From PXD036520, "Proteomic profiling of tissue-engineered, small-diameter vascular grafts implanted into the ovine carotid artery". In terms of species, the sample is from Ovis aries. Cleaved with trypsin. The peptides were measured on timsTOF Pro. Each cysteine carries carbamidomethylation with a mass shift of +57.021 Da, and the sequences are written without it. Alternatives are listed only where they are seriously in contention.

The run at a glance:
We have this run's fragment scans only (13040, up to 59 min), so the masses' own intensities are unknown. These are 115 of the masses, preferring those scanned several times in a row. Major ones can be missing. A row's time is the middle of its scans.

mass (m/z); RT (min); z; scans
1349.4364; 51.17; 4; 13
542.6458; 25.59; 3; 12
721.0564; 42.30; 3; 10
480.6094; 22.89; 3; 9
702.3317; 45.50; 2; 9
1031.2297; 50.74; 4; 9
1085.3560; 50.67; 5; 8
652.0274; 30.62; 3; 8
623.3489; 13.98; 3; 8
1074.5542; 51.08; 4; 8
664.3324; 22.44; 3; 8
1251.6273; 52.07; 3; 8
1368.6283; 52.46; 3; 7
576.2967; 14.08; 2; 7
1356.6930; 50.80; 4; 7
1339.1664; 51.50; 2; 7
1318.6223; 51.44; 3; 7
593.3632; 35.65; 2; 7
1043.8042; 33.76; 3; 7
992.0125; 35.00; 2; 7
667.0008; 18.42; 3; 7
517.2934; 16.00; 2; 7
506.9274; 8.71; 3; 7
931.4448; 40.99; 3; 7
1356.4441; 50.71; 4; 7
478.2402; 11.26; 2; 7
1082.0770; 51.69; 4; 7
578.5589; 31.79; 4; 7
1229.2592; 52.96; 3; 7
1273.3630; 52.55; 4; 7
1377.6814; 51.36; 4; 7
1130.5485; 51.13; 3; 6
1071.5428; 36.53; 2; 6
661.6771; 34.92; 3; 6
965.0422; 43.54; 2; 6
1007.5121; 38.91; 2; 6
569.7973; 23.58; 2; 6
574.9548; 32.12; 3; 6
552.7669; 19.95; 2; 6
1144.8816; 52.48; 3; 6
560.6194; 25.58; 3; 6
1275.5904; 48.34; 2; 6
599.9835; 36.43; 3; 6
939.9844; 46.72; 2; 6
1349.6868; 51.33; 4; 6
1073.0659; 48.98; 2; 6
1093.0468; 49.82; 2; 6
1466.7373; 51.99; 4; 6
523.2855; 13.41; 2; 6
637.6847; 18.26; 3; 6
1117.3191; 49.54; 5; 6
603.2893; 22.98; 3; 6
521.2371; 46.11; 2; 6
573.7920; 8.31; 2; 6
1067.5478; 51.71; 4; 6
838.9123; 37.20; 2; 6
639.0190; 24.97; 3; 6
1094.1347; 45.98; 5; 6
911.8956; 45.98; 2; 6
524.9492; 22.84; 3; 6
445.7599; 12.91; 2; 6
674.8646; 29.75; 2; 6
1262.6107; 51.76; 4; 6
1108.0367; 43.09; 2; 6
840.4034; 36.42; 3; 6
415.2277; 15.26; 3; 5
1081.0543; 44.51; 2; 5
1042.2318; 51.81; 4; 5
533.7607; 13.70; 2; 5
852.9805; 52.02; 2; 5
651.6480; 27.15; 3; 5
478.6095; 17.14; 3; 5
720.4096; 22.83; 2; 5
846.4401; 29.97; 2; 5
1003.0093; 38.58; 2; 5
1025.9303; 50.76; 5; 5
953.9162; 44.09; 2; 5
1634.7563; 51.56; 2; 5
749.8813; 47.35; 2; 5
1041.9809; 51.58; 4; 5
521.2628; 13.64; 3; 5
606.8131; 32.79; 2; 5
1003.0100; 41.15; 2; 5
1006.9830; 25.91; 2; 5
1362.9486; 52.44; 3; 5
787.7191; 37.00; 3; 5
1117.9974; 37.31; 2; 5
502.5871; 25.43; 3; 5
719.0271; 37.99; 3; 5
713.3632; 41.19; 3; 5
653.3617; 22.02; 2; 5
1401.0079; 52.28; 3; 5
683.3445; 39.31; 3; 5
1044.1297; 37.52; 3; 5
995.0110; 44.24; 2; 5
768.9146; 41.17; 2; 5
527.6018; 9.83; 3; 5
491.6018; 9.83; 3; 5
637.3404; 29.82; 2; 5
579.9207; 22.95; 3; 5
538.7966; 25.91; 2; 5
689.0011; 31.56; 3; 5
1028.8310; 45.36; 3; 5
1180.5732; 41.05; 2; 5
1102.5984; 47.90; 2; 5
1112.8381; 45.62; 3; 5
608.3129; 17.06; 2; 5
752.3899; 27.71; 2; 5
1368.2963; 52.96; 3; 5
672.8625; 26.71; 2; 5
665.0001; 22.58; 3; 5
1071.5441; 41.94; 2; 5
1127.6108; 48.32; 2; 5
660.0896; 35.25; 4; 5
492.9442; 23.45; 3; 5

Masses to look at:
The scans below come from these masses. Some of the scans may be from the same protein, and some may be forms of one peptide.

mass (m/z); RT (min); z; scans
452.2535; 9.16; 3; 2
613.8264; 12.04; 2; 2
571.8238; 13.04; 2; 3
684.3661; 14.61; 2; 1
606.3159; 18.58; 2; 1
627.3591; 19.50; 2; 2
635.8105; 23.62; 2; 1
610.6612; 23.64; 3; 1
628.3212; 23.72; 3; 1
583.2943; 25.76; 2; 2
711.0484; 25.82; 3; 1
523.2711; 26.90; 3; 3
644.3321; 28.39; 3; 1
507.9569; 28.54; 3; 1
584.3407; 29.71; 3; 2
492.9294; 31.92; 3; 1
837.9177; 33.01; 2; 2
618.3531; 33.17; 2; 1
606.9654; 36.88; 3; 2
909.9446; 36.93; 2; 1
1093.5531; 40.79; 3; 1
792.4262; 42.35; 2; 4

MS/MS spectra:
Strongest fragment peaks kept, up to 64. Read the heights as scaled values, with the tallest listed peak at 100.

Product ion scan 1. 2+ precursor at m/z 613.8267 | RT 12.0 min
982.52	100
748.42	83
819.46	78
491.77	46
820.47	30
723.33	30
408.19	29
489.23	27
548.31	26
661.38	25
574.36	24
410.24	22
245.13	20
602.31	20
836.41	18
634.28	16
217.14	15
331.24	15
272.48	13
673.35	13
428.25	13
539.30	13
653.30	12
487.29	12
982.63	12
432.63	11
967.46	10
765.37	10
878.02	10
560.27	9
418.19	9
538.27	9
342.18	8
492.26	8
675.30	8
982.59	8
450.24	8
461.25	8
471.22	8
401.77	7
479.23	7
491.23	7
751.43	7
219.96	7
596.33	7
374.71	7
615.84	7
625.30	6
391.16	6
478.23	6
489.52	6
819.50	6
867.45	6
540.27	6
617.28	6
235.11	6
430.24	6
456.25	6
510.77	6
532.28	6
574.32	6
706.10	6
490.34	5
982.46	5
Marked peaks:
y9	982.52
y7	748.42
y8	819.46
y9 2+	491.77
b3	408.19
y10 2+	548.31
y6	661.38
y5	574.36
y8 2+	410.24
b2	245.13
a2	217.14
y3	331.24
y4-H2O	428.25
y10-H2O 2+	539.30
b6	653.30
b9	967.46
internal SSKD	418.19
b4	479.23
y7 2+	374.71
a6	625.30
What it could be:
  MIYASSKDAIK - 99%
Protein: Cofilin-1 (CFL1, Q6B7M7)

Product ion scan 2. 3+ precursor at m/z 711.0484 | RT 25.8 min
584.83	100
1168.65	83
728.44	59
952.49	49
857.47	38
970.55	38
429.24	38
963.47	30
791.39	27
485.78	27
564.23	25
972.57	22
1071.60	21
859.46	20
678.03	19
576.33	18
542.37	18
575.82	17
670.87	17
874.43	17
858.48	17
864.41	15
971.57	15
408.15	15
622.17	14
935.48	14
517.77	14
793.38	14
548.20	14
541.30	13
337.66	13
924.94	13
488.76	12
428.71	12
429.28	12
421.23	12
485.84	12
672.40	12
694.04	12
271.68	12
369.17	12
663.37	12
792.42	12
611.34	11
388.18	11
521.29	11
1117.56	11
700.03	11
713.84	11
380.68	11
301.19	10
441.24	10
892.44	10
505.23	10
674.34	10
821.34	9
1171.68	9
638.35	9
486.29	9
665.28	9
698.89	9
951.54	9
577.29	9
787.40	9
Marked peaks:
y11 2+	584.83
y11	1168.65
y7	728.44
y18 2+	952.49
y8	857.47
y9	970.55
y8 2+	429.24
b9	963.47
b7	791.39
y9 2+	485.78
y10	1071.60
y16 2+	859.46
y19 3+	678.03
y5	542.37
y11-H2O 2+	575.82
y13 2+	670.87
b8-H2O	874.43
b18-H2O 2+	935.48
b6-H2O 2+	337.66
y4	429.28
y5 2+	271.68
y12-H2O 2+	611.34
y3	301.19
b8	892.44
b5	577.29
What it could be:
  VKGEYDVTAPTLEGELKGPK - 99%
Protein: PDZ domain-containing protein (JEQ12_011133, A0A835ZU67)

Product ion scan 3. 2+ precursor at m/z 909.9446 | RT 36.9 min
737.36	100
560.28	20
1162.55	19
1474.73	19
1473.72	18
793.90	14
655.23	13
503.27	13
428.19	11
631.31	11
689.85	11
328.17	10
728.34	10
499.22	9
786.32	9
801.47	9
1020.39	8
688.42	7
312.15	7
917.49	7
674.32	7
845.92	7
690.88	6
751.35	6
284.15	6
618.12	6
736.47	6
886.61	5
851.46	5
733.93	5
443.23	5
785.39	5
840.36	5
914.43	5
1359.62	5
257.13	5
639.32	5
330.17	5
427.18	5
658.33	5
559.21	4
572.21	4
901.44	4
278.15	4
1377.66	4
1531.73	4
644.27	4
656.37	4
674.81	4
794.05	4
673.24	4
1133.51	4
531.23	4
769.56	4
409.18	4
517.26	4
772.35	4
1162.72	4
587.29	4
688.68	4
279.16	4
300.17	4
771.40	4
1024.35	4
Marked peaks:
y13 2+	737.36
y5	560.28
y10	1162.55
y13 iso1	1474.73
y13	1473.72
y14 2+	793.90
y4	503.27
y11 2+	631.31
b3-H2O	328.17
y13-H2O 2+	728.34
y7	801.47
internal PDV	312.15
b4	443.23
y14-NH3 2+	785.39
y12-NH3	1359.62
b6-H2O	639.32
internal PDVD	427.18
prec-NH3 2+	901.44
y2	278.15
b7	772.35
What it could be:
  MTLPDVDMDLKGPQMK - 99%
Protein: PDZ domain-containing protein (JEQ12_011133, A0A835ZU67)

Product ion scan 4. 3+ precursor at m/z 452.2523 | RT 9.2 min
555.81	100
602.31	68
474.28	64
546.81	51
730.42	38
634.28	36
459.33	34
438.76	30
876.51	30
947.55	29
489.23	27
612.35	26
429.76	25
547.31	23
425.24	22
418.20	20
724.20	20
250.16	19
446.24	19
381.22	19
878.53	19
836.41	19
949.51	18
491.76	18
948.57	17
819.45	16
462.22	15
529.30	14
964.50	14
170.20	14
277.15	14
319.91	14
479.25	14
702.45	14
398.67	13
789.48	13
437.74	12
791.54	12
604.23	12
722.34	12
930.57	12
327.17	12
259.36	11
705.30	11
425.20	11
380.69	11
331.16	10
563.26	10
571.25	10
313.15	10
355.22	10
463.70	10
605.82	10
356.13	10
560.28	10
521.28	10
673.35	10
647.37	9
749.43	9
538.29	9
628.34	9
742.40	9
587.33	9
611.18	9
Compared with scan 1, the neutral mass is about 128.10 Da heavier. Shifted by that mass, divided by the ion's charge: that scan's y3 to 459.33 (y4 here), y5 to 702.45 (y6 here), y6 to 789.48 (y7 here), y7 to 876.51 (y8 here), y7 2+ to 438.76 (y8 2+ here).
Marked peaks:
y10 2+	555.81
y9 2+	474.28
y10-H2O 2+	546.81
y4	459.33
y8 2+	438.76
y8	876.51
y9	947.55
y11 2+	612.35
y8-H2O 2+	429.76
y10-NH3 2+	547.31
internal SSKD	418.20
y6	702.45
y7	789.48
What it could be:
  MIYASSKDAIKK - 99%
Protein: Cofilin-1 (CFL1, Q6B7M7)

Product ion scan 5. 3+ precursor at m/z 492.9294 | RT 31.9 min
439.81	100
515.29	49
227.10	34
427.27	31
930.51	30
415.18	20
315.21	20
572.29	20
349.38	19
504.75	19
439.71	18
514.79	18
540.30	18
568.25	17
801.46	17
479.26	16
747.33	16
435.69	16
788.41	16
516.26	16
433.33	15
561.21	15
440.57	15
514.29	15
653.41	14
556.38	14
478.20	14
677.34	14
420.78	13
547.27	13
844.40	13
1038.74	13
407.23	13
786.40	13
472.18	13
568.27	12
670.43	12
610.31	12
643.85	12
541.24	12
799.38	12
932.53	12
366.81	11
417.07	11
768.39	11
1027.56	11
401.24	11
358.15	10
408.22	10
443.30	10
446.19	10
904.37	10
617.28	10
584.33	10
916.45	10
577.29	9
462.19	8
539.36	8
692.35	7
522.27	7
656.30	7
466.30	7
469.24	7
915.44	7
Marked peaks:
y8	930.51
y3	315.21
y9 2+ iso1	514.79
y7	801.46
y9 2+	514.29
y6-NH3	653.41
y5	556.38
b4	547.27
y6	670.43
y11 2+	643.85
y9	1027.56
y7 2+	401.24
y4	443.30
b7-NH3	904.37
y5-NH3	539.36
What it could be:
  (carb)-FKMPEMNIKAPK - 75%
  FK(carb)MPEMNIKAPK - 10%
The fragments leave the site open.
Protein: PDZ domain-containing protein (JEQ12_011133, A0A835ZU67)

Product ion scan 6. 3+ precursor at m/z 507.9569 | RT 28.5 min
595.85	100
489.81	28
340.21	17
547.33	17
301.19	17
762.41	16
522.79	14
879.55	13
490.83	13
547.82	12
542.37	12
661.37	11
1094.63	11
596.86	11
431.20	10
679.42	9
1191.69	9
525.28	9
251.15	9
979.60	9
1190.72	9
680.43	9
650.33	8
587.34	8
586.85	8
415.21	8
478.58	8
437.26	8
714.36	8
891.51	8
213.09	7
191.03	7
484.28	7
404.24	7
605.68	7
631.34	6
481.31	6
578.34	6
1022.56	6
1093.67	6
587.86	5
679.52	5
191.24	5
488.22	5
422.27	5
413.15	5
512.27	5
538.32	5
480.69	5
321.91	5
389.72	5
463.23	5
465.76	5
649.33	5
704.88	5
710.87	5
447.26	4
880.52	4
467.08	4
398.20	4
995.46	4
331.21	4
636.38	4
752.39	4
Marked peaks:
y11 2+	595.85
y9 2+	489.81
y6 2+	340.21
y10 2+	547.33
y3	301.19
y8	879.55
y5	542.37
y12 2+	661.37
y6	679.42
y11-NH3 2+	587.34
y11-H2O 2+	586.85
internal PD	213.09
b12-NH3 2+	631.34
internal PDVSL	512.27
y10-H2O 2+	538.32
internal PDVSLH	649.33
y13 2+	704.88
What it could be:
  ISMPDVSLHLKGPK - 99%
Protein: PDZ domain-containing protein (JEQ12_011133, A0A835ZU67)

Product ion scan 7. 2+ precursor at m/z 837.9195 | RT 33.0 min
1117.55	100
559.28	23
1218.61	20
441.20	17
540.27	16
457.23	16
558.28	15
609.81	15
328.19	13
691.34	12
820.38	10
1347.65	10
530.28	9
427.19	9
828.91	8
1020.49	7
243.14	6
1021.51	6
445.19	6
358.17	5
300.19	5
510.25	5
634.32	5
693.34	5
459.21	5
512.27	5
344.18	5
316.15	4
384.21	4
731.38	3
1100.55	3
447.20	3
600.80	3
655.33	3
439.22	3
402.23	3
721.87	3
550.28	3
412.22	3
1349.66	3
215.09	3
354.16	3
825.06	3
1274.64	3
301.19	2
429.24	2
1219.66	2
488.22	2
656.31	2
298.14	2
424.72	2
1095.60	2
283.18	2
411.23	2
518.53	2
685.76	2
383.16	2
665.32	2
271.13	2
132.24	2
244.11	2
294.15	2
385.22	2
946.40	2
Marked peaks:
y11	1117.55
y11 2+	559.28
y12	1218.61
b5-H2O	540.27
b4	457.23
b5	558.28
y12 2+	609.81
b3	328.19
y7	691.34
y8	820.38
y13	1347.65
a5	530.28
prec-H2O 2+	828.91
y10	1020.49
internal IE	243.14
a3	300.19
y6	634.32
internal DIET	459.21
internal IET	344.18
y12-H2O 2+	600.80
b6	655.33
b4-H2O	439.22
y4	402.23
y14-H2O 2+	721.87
y11-H2O 2+	550.28
y3	301.19
y3-H2O	283.18
y13-H2O 2+	665.32
What it could be:
  VDIETPSLEGTMTGPK - 99%
Protein: PDZ domain-containing protein (JEQ12_011133, A0A835ZU67)

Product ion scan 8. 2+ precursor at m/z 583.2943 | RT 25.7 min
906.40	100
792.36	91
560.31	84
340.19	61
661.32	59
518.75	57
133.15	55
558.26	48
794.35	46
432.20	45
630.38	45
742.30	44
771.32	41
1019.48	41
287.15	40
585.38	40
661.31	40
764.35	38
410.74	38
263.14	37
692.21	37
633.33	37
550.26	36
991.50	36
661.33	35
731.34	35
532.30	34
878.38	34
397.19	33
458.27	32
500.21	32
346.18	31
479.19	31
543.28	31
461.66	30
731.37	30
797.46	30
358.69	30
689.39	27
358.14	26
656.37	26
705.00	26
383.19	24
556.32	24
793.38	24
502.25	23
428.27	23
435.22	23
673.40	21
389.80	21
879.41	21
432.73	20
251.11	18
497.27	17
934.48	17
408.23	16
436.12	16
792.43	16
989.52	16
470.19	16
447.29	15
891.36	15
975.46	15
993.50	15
Marked peaks:
b7	906.40
b6	792.36
b5	661.32
b8	1019.48
b2-NH3	287.15
y6	731.37
b3	435.22
What it could be:
  FRMPEMNIK - 95%
Protein: PDZ domain-containing protein (JEQ12_011133, A0A835ZU67)

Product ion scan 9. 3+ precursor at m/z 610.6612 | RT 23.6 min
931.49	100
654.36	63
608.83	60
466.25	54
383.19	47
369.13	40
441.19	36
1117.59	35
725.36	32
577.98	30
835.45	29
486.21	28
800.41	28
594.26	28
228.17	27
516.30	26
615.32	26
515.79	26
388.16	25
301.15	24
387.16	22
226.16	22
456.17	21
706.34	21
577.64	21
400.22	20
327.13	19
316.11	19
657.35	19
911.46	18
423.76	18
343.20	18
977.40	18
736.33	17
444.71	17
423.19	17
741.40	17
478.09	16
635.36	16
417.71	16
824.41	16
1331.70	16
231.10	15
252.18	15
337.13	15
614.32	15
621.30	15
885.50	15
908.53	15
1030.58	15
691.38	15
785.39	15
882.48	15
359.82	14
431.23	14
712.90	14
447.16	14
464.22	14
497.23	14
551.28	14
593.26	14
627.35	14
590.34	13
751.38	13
Marked peaks:
y8	931.49
y11 2+	608.83
y8 2+	466.25
b4-NH3	383.19
y10	1117.59
y16 3+ iso1	577.98
b8	800.41
b2	228.17
y9 2+	515.79
y6	706.34
y16 3+	577.64
b4	400.22
internal EGE	316.11
y12-H2O 2+	657.35
y12	1331.70
b6	614.32
y9	1030.58
y4	464.22
y5	593.26
What it could be:
  VKGDVDVSVPKIEGEMK - 99%
Protein: PDZ domain-containing protein (JEQ12_011133, A0A835ZU67)

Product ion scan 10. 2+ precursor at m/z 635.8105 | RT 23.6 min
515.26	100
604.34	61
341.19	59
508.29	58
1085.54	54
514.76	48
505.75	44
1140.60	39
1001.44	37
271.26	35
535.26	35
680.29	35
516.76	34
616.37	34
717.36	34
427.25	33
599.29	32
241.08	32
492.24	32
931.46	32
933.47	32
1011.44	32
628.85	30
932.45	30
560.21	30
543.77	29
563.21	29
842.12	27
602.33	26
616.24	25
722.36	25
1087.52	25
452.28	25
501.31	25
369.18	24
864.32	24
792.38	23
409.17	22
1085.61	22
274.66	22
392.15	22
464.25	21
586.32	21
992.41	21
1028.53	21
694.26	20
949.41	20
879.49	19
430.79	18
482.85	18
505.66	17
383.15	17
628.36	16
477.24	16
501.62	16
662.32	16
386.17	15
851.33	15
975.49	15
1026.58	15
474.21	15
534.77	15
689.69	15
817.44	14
Marked peaks:
y10	1085.54
y9 2+	514.76
y9-H2O 2+	505.75
y6	717.36
y8	931.46
y5	602.33
y9	1028.53
What it could be:
  GQGPDVDMNLPK - 90%
Protein: PDZ domain-containing protein (JEQ12_011133, A0A835ZU67)

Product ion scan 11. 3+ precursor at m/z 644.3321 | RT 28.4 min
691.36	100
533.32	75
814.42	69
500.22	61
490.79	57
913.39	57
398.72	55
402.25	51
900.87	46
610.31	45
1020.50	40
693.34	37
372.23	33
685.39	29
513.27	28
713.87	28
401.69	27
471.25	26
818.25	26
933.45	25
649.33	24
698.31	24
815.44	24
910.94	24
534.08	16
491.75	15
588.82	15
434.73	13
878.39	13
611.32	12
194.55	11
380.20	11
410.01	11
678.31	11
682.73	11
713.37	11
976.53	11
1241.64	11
Relative to scan 7, this peptide measures about 256.15 Da heavier. Recurring here: that scan's y7 and y10. Moved by the same mass: scan 7's b4 to 713.37 (b7 here), b5 to 814.42 (b8 here).
Marked peaks:
y7	691.36
b8	814.42
y10	1020.50
a7	685.39
y8-H2O 2+	401.69
b5	471.25
y9	933.45
b13 2+	649.33
b7	713.37
What it could be:
  GAKVDIETPSLEGTMTGPK - 90%
Protein: PDZ domain-containing protein (JEQ12_011133, A0A835ZU67)

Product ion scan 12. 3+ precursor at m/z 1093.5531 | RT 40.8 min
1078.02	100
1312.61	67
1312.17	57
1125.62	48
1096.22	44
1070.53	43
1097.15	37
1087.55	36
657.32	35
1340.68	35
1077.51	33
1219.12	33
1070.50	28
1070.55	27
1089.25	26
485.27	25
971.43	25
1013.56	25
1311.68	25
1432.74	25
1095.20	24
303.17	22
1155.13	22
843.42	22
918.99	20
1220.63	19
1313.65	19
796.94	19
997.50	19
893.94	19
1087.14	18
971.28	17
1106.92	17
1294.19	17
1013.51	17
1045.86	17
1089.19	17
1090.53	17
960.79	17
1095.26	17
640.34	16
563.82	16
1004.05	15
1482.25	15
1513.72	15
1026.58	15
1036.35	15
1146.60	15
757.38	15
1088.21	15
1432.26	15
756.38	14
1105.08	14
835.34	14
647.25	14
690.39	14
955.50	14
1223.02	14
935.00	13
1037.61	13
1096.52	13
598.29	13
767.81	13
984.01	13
Marked peaks:
y15	1312.61
b12	1125.62
prec-H2O 3+	1087.55
y7	657.32
y24 2+	1077.51
b27 2+	1219.12
y11	1070.50
y10	971.43
b29 2+	1311.68
b20-NH3 2+	918.99
b17 2+	796.94
b14 2+	640.34
b25 2+	1105.08
b21 2+	984.01
What it could be:
  GLDLGSKGGIQVPGVDVSSSLGGGAVEGQGPSPDGK - 60%
Protein: PDZ domain-containing protein (JEQ12_011133, A0A835ZU67), if the peptide is right

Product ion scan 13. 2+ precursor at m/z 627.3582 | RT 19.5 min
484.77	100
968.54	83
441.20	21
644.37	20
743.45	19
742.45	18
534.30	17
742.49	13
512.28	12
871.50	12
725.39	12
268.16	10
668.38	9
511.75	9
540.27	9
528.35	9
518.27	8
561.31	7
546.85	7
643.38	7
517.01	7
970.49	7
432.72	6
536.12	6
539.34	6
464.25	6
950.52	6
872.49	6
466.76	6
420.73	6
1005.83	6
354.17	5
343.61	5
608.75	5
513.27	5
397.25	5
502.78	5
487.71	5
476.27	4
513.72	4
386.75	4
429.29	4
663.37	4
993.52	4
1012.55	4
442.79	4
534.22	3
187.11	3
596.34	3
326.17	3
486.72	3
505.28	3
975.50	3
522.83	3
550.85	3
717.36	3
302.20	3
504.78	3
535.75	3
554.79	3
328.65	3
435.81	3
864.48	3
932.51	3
Marked peaks:
y9 2+	484.77
y9	968.54
internal PEVD	441.20
y7	742.45
y10 2+	534.30
y8	871.50
b3-H2O	268.16
internal PEVDV	540.27
y5	528.35
y6	643.38
y9-H2O	950.52
y4	429.29
b10-NH3	993.52
b2	187.11
internal VPE	326.17
What it could be:
  VSVPEVDVKGPK - 99%
Protein: PDZ domain-containing protein (JEQ12_011133, A0A835ZU67)

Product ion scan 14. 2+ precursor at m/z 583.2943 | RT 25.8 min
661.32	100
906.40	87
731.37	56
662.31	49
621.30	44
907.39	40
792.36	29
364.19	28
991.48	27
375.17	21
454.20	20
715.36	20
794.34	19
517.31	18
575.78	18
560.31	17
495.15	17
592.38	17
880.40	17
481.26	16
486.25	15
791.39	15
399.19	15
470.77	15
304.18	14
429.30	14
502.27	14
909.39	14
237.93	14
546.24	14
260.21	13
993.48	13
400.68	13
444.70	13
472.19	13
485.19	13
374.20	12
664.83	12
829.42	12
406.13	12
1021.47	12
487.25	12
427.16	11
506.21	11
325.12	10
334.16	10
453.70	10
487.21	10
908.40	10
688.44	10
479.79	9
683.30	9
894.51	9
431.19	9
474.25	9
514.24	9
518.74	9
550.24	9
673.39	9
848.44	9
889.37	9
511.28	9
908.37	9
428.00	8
The same precursor as scan 8 and at about the same time. Shared peaks include scan 8's b5, b6, b7 and y6.
Marked peaks:
b5	661.32
b7	906.40
y6	731.37
b6	792.36
b2	304.18
b7-H2O 2+	444.70
internal PEMN	472.19
b7 2+	453.70
internal RMPE	514.24
b7-NH3	889.37
What it could be:
  FRMPEMNIK - 98%
Protein: PDZ domain-containing protein (JEQ12_011133, A0A835ZU67)

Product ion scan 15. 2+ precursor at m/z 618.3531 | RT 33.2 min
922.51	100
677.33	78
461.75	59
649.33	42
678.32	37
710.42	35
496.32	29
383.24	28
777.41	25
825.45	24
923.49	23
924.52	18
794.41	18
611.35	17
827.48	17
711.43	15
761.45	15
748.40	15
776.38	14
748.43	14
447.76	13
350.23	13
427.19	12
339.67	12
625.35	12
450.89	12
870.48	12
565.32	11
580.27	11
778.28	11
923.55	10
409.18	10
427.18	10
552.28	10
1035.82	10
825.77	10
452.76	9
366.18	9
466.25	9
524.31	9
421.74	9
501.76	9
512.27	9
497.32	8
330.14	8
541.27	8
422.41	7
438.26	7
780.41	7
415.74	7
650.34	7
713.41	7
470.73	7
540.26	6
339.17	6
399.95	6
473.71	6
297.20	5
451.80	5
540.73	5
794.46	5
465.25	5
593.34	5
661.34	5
Marked peaks:
y8	922.51
y8 2+	461.75
y6	710.42
y4	496.32
y3	383.24
y7	825.45
y5	611.35
internal PDVD	427.19
b6	625.35
y8-H2O 2+	452.76
internal PDVDL	540.26
internal VDLH	465.25
y5-H2O	593.34
What it could be:
  LSIPDVDLHVK - 99%
Protein: PDZ domain-containing protein (JEQ12_011133, A0A835ZU67)

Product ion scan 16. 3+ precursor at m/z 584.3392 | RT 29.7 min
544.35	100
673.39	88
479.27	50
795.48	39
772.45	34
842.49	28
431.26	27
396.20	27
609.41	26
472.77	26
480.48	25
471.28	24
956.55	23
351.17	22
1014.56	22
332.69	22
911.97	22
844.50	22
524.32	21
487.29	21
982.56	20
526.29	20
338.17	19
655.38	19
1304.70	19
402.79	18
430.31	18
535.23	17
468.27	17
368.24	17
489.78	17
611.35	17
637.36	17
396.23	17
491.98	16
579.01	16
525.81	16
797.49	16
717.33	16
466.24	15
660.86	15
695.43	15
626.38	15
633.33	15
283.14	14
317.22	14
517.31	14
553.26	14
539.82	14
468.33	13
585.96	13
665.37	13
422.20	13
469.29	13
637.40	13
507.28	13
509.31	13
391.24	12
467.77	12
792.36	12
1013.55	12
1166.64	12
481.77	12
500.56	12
Marked peaks:
y6	544.35
y7	673.39
b8	795.48
y8	772.45
y10	956.55
b5	524.32
y7-H2O	655.38
b14-NH3	1304.70
y4	430.31
internal GPQ	283.14
y3	317.22
b11 2+	539.82
b6	637.40
y11 2+	507.28
y11	1013.55
b10-NH3 2+	481.77
What it could be:
  LKGPQITGPSVEGGLGLK - 99%
Protein: PDZ domain-containing protein (JEQ12_011133, A0A835ZU67)

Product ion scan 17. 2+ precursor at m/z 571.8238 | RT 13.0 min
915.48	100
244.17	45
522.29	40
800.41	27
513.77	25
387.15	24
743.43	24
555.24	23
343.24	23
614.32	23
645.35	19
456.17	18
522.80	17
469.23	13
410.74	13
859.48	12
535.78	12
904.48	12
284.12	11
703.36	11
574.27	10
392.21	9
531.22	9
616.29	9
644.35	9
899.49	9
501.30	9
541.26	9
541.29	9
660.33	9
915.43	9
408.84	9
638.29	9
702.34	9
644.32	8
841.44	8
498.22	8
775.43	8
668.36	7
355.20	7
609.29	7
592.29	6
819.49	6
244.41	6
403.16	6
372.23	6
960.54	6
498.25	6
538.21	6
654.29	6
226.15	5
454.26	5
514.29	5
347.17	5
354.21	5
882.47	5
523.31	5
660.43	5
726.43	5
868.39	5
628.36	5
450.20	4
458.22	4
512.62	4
Relative to scan 9, the neutral mass is about 687.33 Da lighter. The peaks in common include scan 9's b6 and b8. Shifted by that mass: that scan's y8 to 244.17 (y2 here), y12 to 644.35 (y6 here).
Marked peaks:
y9	915.48
y2	244.17
y10 2+	522.29
b8	800.41
y10-NH3 2+	513.77
internal GDVD	387.15
y7	743.43
b6	614.32
y6	644.35
b9	899.49
y8-NH3	841.44
y7 2+	372.23
y2-H2O	226.15
b9-NH3	882.47
What it could be:
  VKGDVDVSVPK - 99%
Protein: PDZ domain-containing protein (JEQ12_011133, A0A835ZU67)

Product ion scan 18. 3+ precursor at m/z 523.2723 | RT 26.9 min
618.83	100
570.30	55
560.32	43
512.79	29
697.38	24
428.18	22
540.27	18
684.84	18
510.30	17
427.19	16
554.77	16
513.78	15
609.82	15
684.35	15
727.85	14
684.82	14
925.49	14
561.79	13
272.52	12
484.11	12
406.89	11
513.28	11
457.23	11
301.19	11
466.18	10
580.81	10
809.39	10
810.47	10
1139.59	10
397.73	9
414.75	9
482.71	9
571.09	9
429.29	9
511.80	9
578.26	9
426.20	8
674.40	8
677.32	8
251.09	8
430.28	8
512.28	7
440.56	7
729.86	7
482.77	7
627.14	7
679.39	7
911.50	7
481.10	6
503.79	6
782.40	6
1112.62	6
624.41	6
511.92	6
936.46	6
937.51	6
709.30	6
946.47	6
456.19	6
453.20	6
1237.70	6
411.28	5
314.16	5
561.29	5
Marked peaks:
y11 2+	618.83
y10 2+	570.30
y5	560.32
y9 2+	512.79
y6	697.38
internal PDVDL	540.27
y11-H2O 2+	609.82
y12 2+	684.35
y8	925.49
y10-NH3 2+	561.79
y3	301.19
y7	810.47
y10	1139.59
internal PDVDLH	677.32
y9-H2O 2+	503.79
y10-H2O 2+	561.29
What it could be:
  ISMPDVDLHMKGPK - 99%
Protein: PDZ domain-containing protein (JEQ12_011133, A0A835ZU67)

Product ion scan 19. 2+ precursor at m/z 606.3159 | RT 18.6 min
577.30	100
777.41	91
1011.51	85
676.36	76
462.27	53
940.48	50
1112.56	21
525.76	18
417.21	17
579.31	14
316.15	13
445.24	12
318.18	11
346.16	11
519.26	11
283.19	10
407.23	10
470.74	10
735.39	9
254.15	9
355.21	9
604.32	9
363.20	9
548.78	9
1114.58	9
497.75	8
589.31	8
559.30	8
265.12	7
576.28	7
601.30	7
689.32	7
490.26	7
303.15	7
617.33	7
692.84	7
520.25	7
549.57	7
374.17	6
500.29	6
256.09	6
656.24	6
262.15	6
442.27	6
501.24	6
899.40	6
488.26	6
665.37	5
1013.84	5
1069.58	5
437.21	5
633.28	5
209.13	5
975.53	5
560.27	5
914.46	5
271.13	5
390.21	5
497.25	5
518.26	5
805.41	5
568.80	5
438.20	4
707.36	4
Marked peaks:
y5	577.30
y7	777.41
y9	1011.51
y6	676.36
y4	462.27
y8	940.48
y10	1112.56
b4-H2O	417.21
internal TVD	316.15
y4-NH3	445.24
y8 2+	470.74
b3-H2O	254.15
y3	363.20
y9-NH3 2+	497.75
b6-H2O	617.33
y2	262.15
internal TAYT	437.21
y5-NH3	560.27
y9-H2O 2+	497.25
b5-H2O	518.26
What it could be:
  VTAYTVDVTSR - 99%
Protein: PDZ domain-containing protein (JEQ12_011133, A0A835ZU67)

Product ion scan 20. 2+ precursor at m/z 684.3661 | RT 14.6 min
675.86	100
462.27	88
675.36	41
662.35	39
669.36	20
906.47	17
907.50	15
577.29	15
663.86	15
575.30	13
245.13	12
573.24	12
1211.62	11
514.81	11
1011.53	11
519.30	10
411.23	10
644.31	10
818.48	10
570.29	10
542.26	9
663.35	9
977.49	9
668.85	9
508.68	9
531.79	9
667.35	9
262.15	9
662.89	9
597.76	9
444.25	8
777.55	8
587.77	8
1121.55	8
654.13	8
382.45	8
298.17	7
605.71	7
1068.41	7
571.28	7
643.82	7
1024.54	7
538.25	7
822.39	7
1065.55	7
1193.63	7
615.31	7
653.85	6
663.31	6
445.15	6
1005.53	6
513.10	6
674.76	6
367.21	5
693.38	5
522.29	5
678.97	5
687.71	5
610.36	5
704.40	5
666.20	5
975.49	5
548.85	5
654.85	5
Relative to scan 19, the neutral mass is about 156.10 Da heavier. The peaks in common include scan 19's y2, y4 and y5.
Marked peaks:
prec-NH3 2+	675.86
y4	462.27
prec-H2O 2+	675.36
b8	906.47
y5	577.29
y2-NH3	245.13
y11	1211.62
b4-NH3	411.23
y2	262.15
y4-H2O	444.25
b11	1193.63
b9	1005.53
What it could be:
  RVTAYTVDVTSR - 99%
Protein: PDZ domain-containing protein (JEQ12_011133, A0A835ZU67)

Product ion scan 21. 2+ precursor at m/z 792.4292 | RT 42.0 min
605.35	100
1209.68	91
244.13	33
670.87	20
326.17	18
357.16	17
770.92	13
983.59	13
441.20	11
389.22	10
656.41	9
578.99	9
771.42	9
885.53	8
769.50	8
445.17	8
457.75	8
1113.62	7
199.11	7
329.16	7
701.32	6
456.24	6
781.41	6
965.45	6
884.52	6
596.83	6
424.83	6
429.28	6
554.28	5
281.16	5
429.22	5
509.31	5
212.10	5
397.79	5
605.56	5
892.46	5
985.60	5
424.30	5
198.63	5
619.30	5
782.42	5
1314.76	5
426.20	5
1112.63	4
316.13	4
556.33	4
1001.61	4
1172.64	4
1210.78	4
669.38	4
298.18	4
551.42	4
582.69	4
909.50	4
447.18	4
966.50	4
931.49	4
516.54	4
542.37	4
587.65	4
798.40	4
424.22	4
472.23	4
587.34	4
Marked peaks:
y11 2+	605.35
y11	1209.68
b2	244.13
y12 2+	670.87
internal PEV	326.17
b3-H2O	357.16
y9	983.59
internal PEVD	441.20
y6	656.41
y7	769.50
internal SMPE	445.17
internal DLNL	456.24
y8	884.52
y11-NH3 2+	596.83
y4	429.28
internal PEVDL	554.28
y10	1112.63
y5	542.37
What it could be:
  (carb)-ISMPEVDLNLKGPK - 75%
Protein: PDZ domain-containing protein (JEQ12_011133, A0A835ZU67), if the peptide is right

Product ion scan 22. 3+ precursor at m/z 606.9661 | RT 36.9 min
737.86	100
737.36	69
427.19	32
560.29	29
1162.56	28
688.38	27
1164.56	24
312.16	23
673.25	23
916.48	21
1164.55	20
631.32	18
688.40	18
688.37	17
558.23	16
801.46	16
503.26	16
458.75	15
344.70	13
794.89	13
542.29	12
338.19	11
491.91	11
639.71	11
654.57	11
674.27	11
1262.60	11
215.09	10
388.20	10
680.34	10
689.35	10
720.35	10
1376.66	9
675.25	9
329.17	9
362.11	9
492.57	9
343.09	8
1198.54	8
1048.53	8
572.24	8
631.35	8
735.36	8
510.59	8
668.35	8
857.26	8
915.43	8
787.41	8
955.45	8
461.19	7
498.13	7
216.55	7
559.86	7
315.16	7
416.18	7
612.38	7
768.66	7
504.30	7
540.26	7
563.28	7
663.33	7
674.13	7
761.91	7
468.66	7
The same neutral mass as scan 3, in a different charge state and at about the same time. The peaks in common include scan 3's y4, y5, y7, y10, y11 2+ and y13 2+.
Marked peaks:
y13 2+ iso1	737.86
y13 2+	737.36
y5	560.29
y10	1162.56
y6	688.38
internal PDV	312.16
internal PDVDMD	673.25
y8	916.48
y11 2+	631.32
y7	801.46
y4	503.26
y8 2+	458.75
y6 2+	344.70
y13 3+	491.91
b2-H2O	215.09
y3-H2O	388.20
y12	1376.66
y15 3+	563.28
What it could be:
  MTLPDVDMDLKGPQMK - 99%
Protein: PDZ domain-containing protein (JEQ12_011133, A0A835ZU67)

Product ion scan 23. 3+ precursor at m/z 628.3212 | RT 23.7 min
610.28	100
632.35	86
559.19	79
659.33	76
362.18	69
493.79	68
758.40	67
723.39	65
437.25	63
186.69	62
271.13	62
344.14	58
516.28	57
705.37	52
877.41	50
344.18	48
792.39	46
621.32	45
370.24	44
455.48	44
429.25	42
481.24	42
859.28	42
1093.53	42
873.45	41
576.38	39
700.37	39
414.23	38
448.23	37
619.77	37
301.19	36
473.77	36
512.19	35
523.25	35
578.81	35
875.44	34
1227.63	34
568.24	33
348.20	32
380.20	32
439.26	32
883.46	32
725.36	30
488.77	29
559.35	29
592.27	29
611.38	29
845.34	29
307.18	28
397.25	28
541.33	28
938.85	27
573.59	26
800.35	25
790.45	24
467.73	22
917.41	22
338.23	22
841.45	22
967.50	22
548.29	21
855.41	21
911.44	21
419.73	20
Marked peaks:
b5	610.28
y6	659.33
b6 2+	362.18
y7	758.40
internal DVE	344.14
internal ELT	344.18
b7-H2O	792.39
y4	429.25
b4	481.24
y16 2+	873.45
y3	301.19
b3	380.20
b5-H2O	592.27
y8-H2O	855.41
b8	911.44
What it could be:
  HELTEISTVDVETQPGK - 99%
Protein: PDZ domain-containing protein (JEQ12_011133, A0A835ZU67)

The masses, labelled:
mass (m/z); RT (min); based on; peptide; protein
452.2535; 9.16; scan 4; MIYASSKDAIKK; CFL1
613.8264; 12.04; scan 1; MIYASSKDAIK; CFL1
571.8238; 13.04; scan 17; VKGDVDVSVPK; PDZ domain-containing protein (A0A835ZU67)
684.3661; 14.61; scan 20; RVTAYTVDVTSR; PDZ domain-containing protein (A0A835ZU67)
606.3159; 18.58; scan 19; VTAYTVDVTSR; PDZ domain-containing protein (A0A835ZU67)
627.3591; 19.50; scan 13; VSVPEVDVKGPK; PDZ domain-containing protein (A0A835ZU67)
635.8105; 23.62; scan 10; GQGPDVDMNLPK; PDZ domain-containing protein (A0A835ZU67)
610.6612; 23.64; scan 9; VKGDVDVSVPKIEGEMK; PDZ domain-containing protein (A0A835ZU67)
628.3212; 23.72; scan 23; HELTEISTVDVETQPGK; PDZ domain-containing protein (A0A835ZU67)
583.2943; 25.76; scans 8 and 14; FRMPEMNIK; PDZ domain-containing protein (A0A835ZU67)
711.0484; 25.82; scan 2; VKGEYDVTAPTLEGELKGPK; PDZ domain-containing protein (A0A835ZU67)
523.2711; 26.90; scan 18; ISMPDVDLHMKGPK; PDZ domain-containing protein (A0A835ZU67)
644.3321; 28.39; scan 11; GAKVDIETPSLEGTMTGPK; PDZ domain-containing protein (A0A835ZU67)
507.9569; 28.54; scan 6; ISMPDVSLHLKGPK; PDZ domain-containing protein (A0A835ZU67)
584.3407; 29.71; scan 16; LKGPQITGPSVEGGLGLK; PDZ domain-containing protein (A0A835ZU67)
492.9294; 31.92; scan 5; (carb)-FKMPEMNIKAPK (site uncertain); PDZ domain-containing protein (A0A835ZU67)
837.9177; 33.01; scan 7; VDIETPSLEGTMTGPK; PDZ domain-containing protein (A0A835ZU67)
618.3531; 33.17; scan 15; LSIPDVDLHVK; PDZ domain-containing protein (A0A835ZU67)
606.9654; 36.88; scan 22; MTLPDVDMDLKGPQMK; PDZ domain-containing protein (A0A835ZU67)
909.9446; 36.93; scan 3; MTLPDVDMDLKGPQMK; PDZ domain-containing protein (A0A835ZU67)
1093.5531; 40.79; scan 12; GLDLGSKGGIQVPGVDVSSSLGGGAVEGQGPSPDGK (uncertain); PDZ domain-containing protein (A0A835ZU67), if the peptide is right
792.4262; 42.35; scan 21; (carb)-ISMPEVDLNLKGPK (uncertain); PDZ domain-containing protein (A0A835ZU67), if the peptide is right

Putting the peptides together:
- Scans 1 and 4: 2 peptides of Cofilin-1 (CFL1, Q6B7M7). These scans cover residues 115-126 of its 166 residues.
- Scans 2, 3, 5, 6, 7, 8, 9, 10, 11, 13, 14, 15, 16, 17, 18, 19, 20, 22 and 23: 17 peptides of PDZ domain-containing protein (JEQ12_011133, A0A835ZU67). These scans cover residues 201-212, 232-248, 416-433, 584-602, 644-655, 743-753, 757-776, 852-863, 980-988, 992-1005, 1113-1128, 1383-1399, 1753-1766 and 2230-2241 of its 5933 residues. Scans 12 and 21 may belong here too.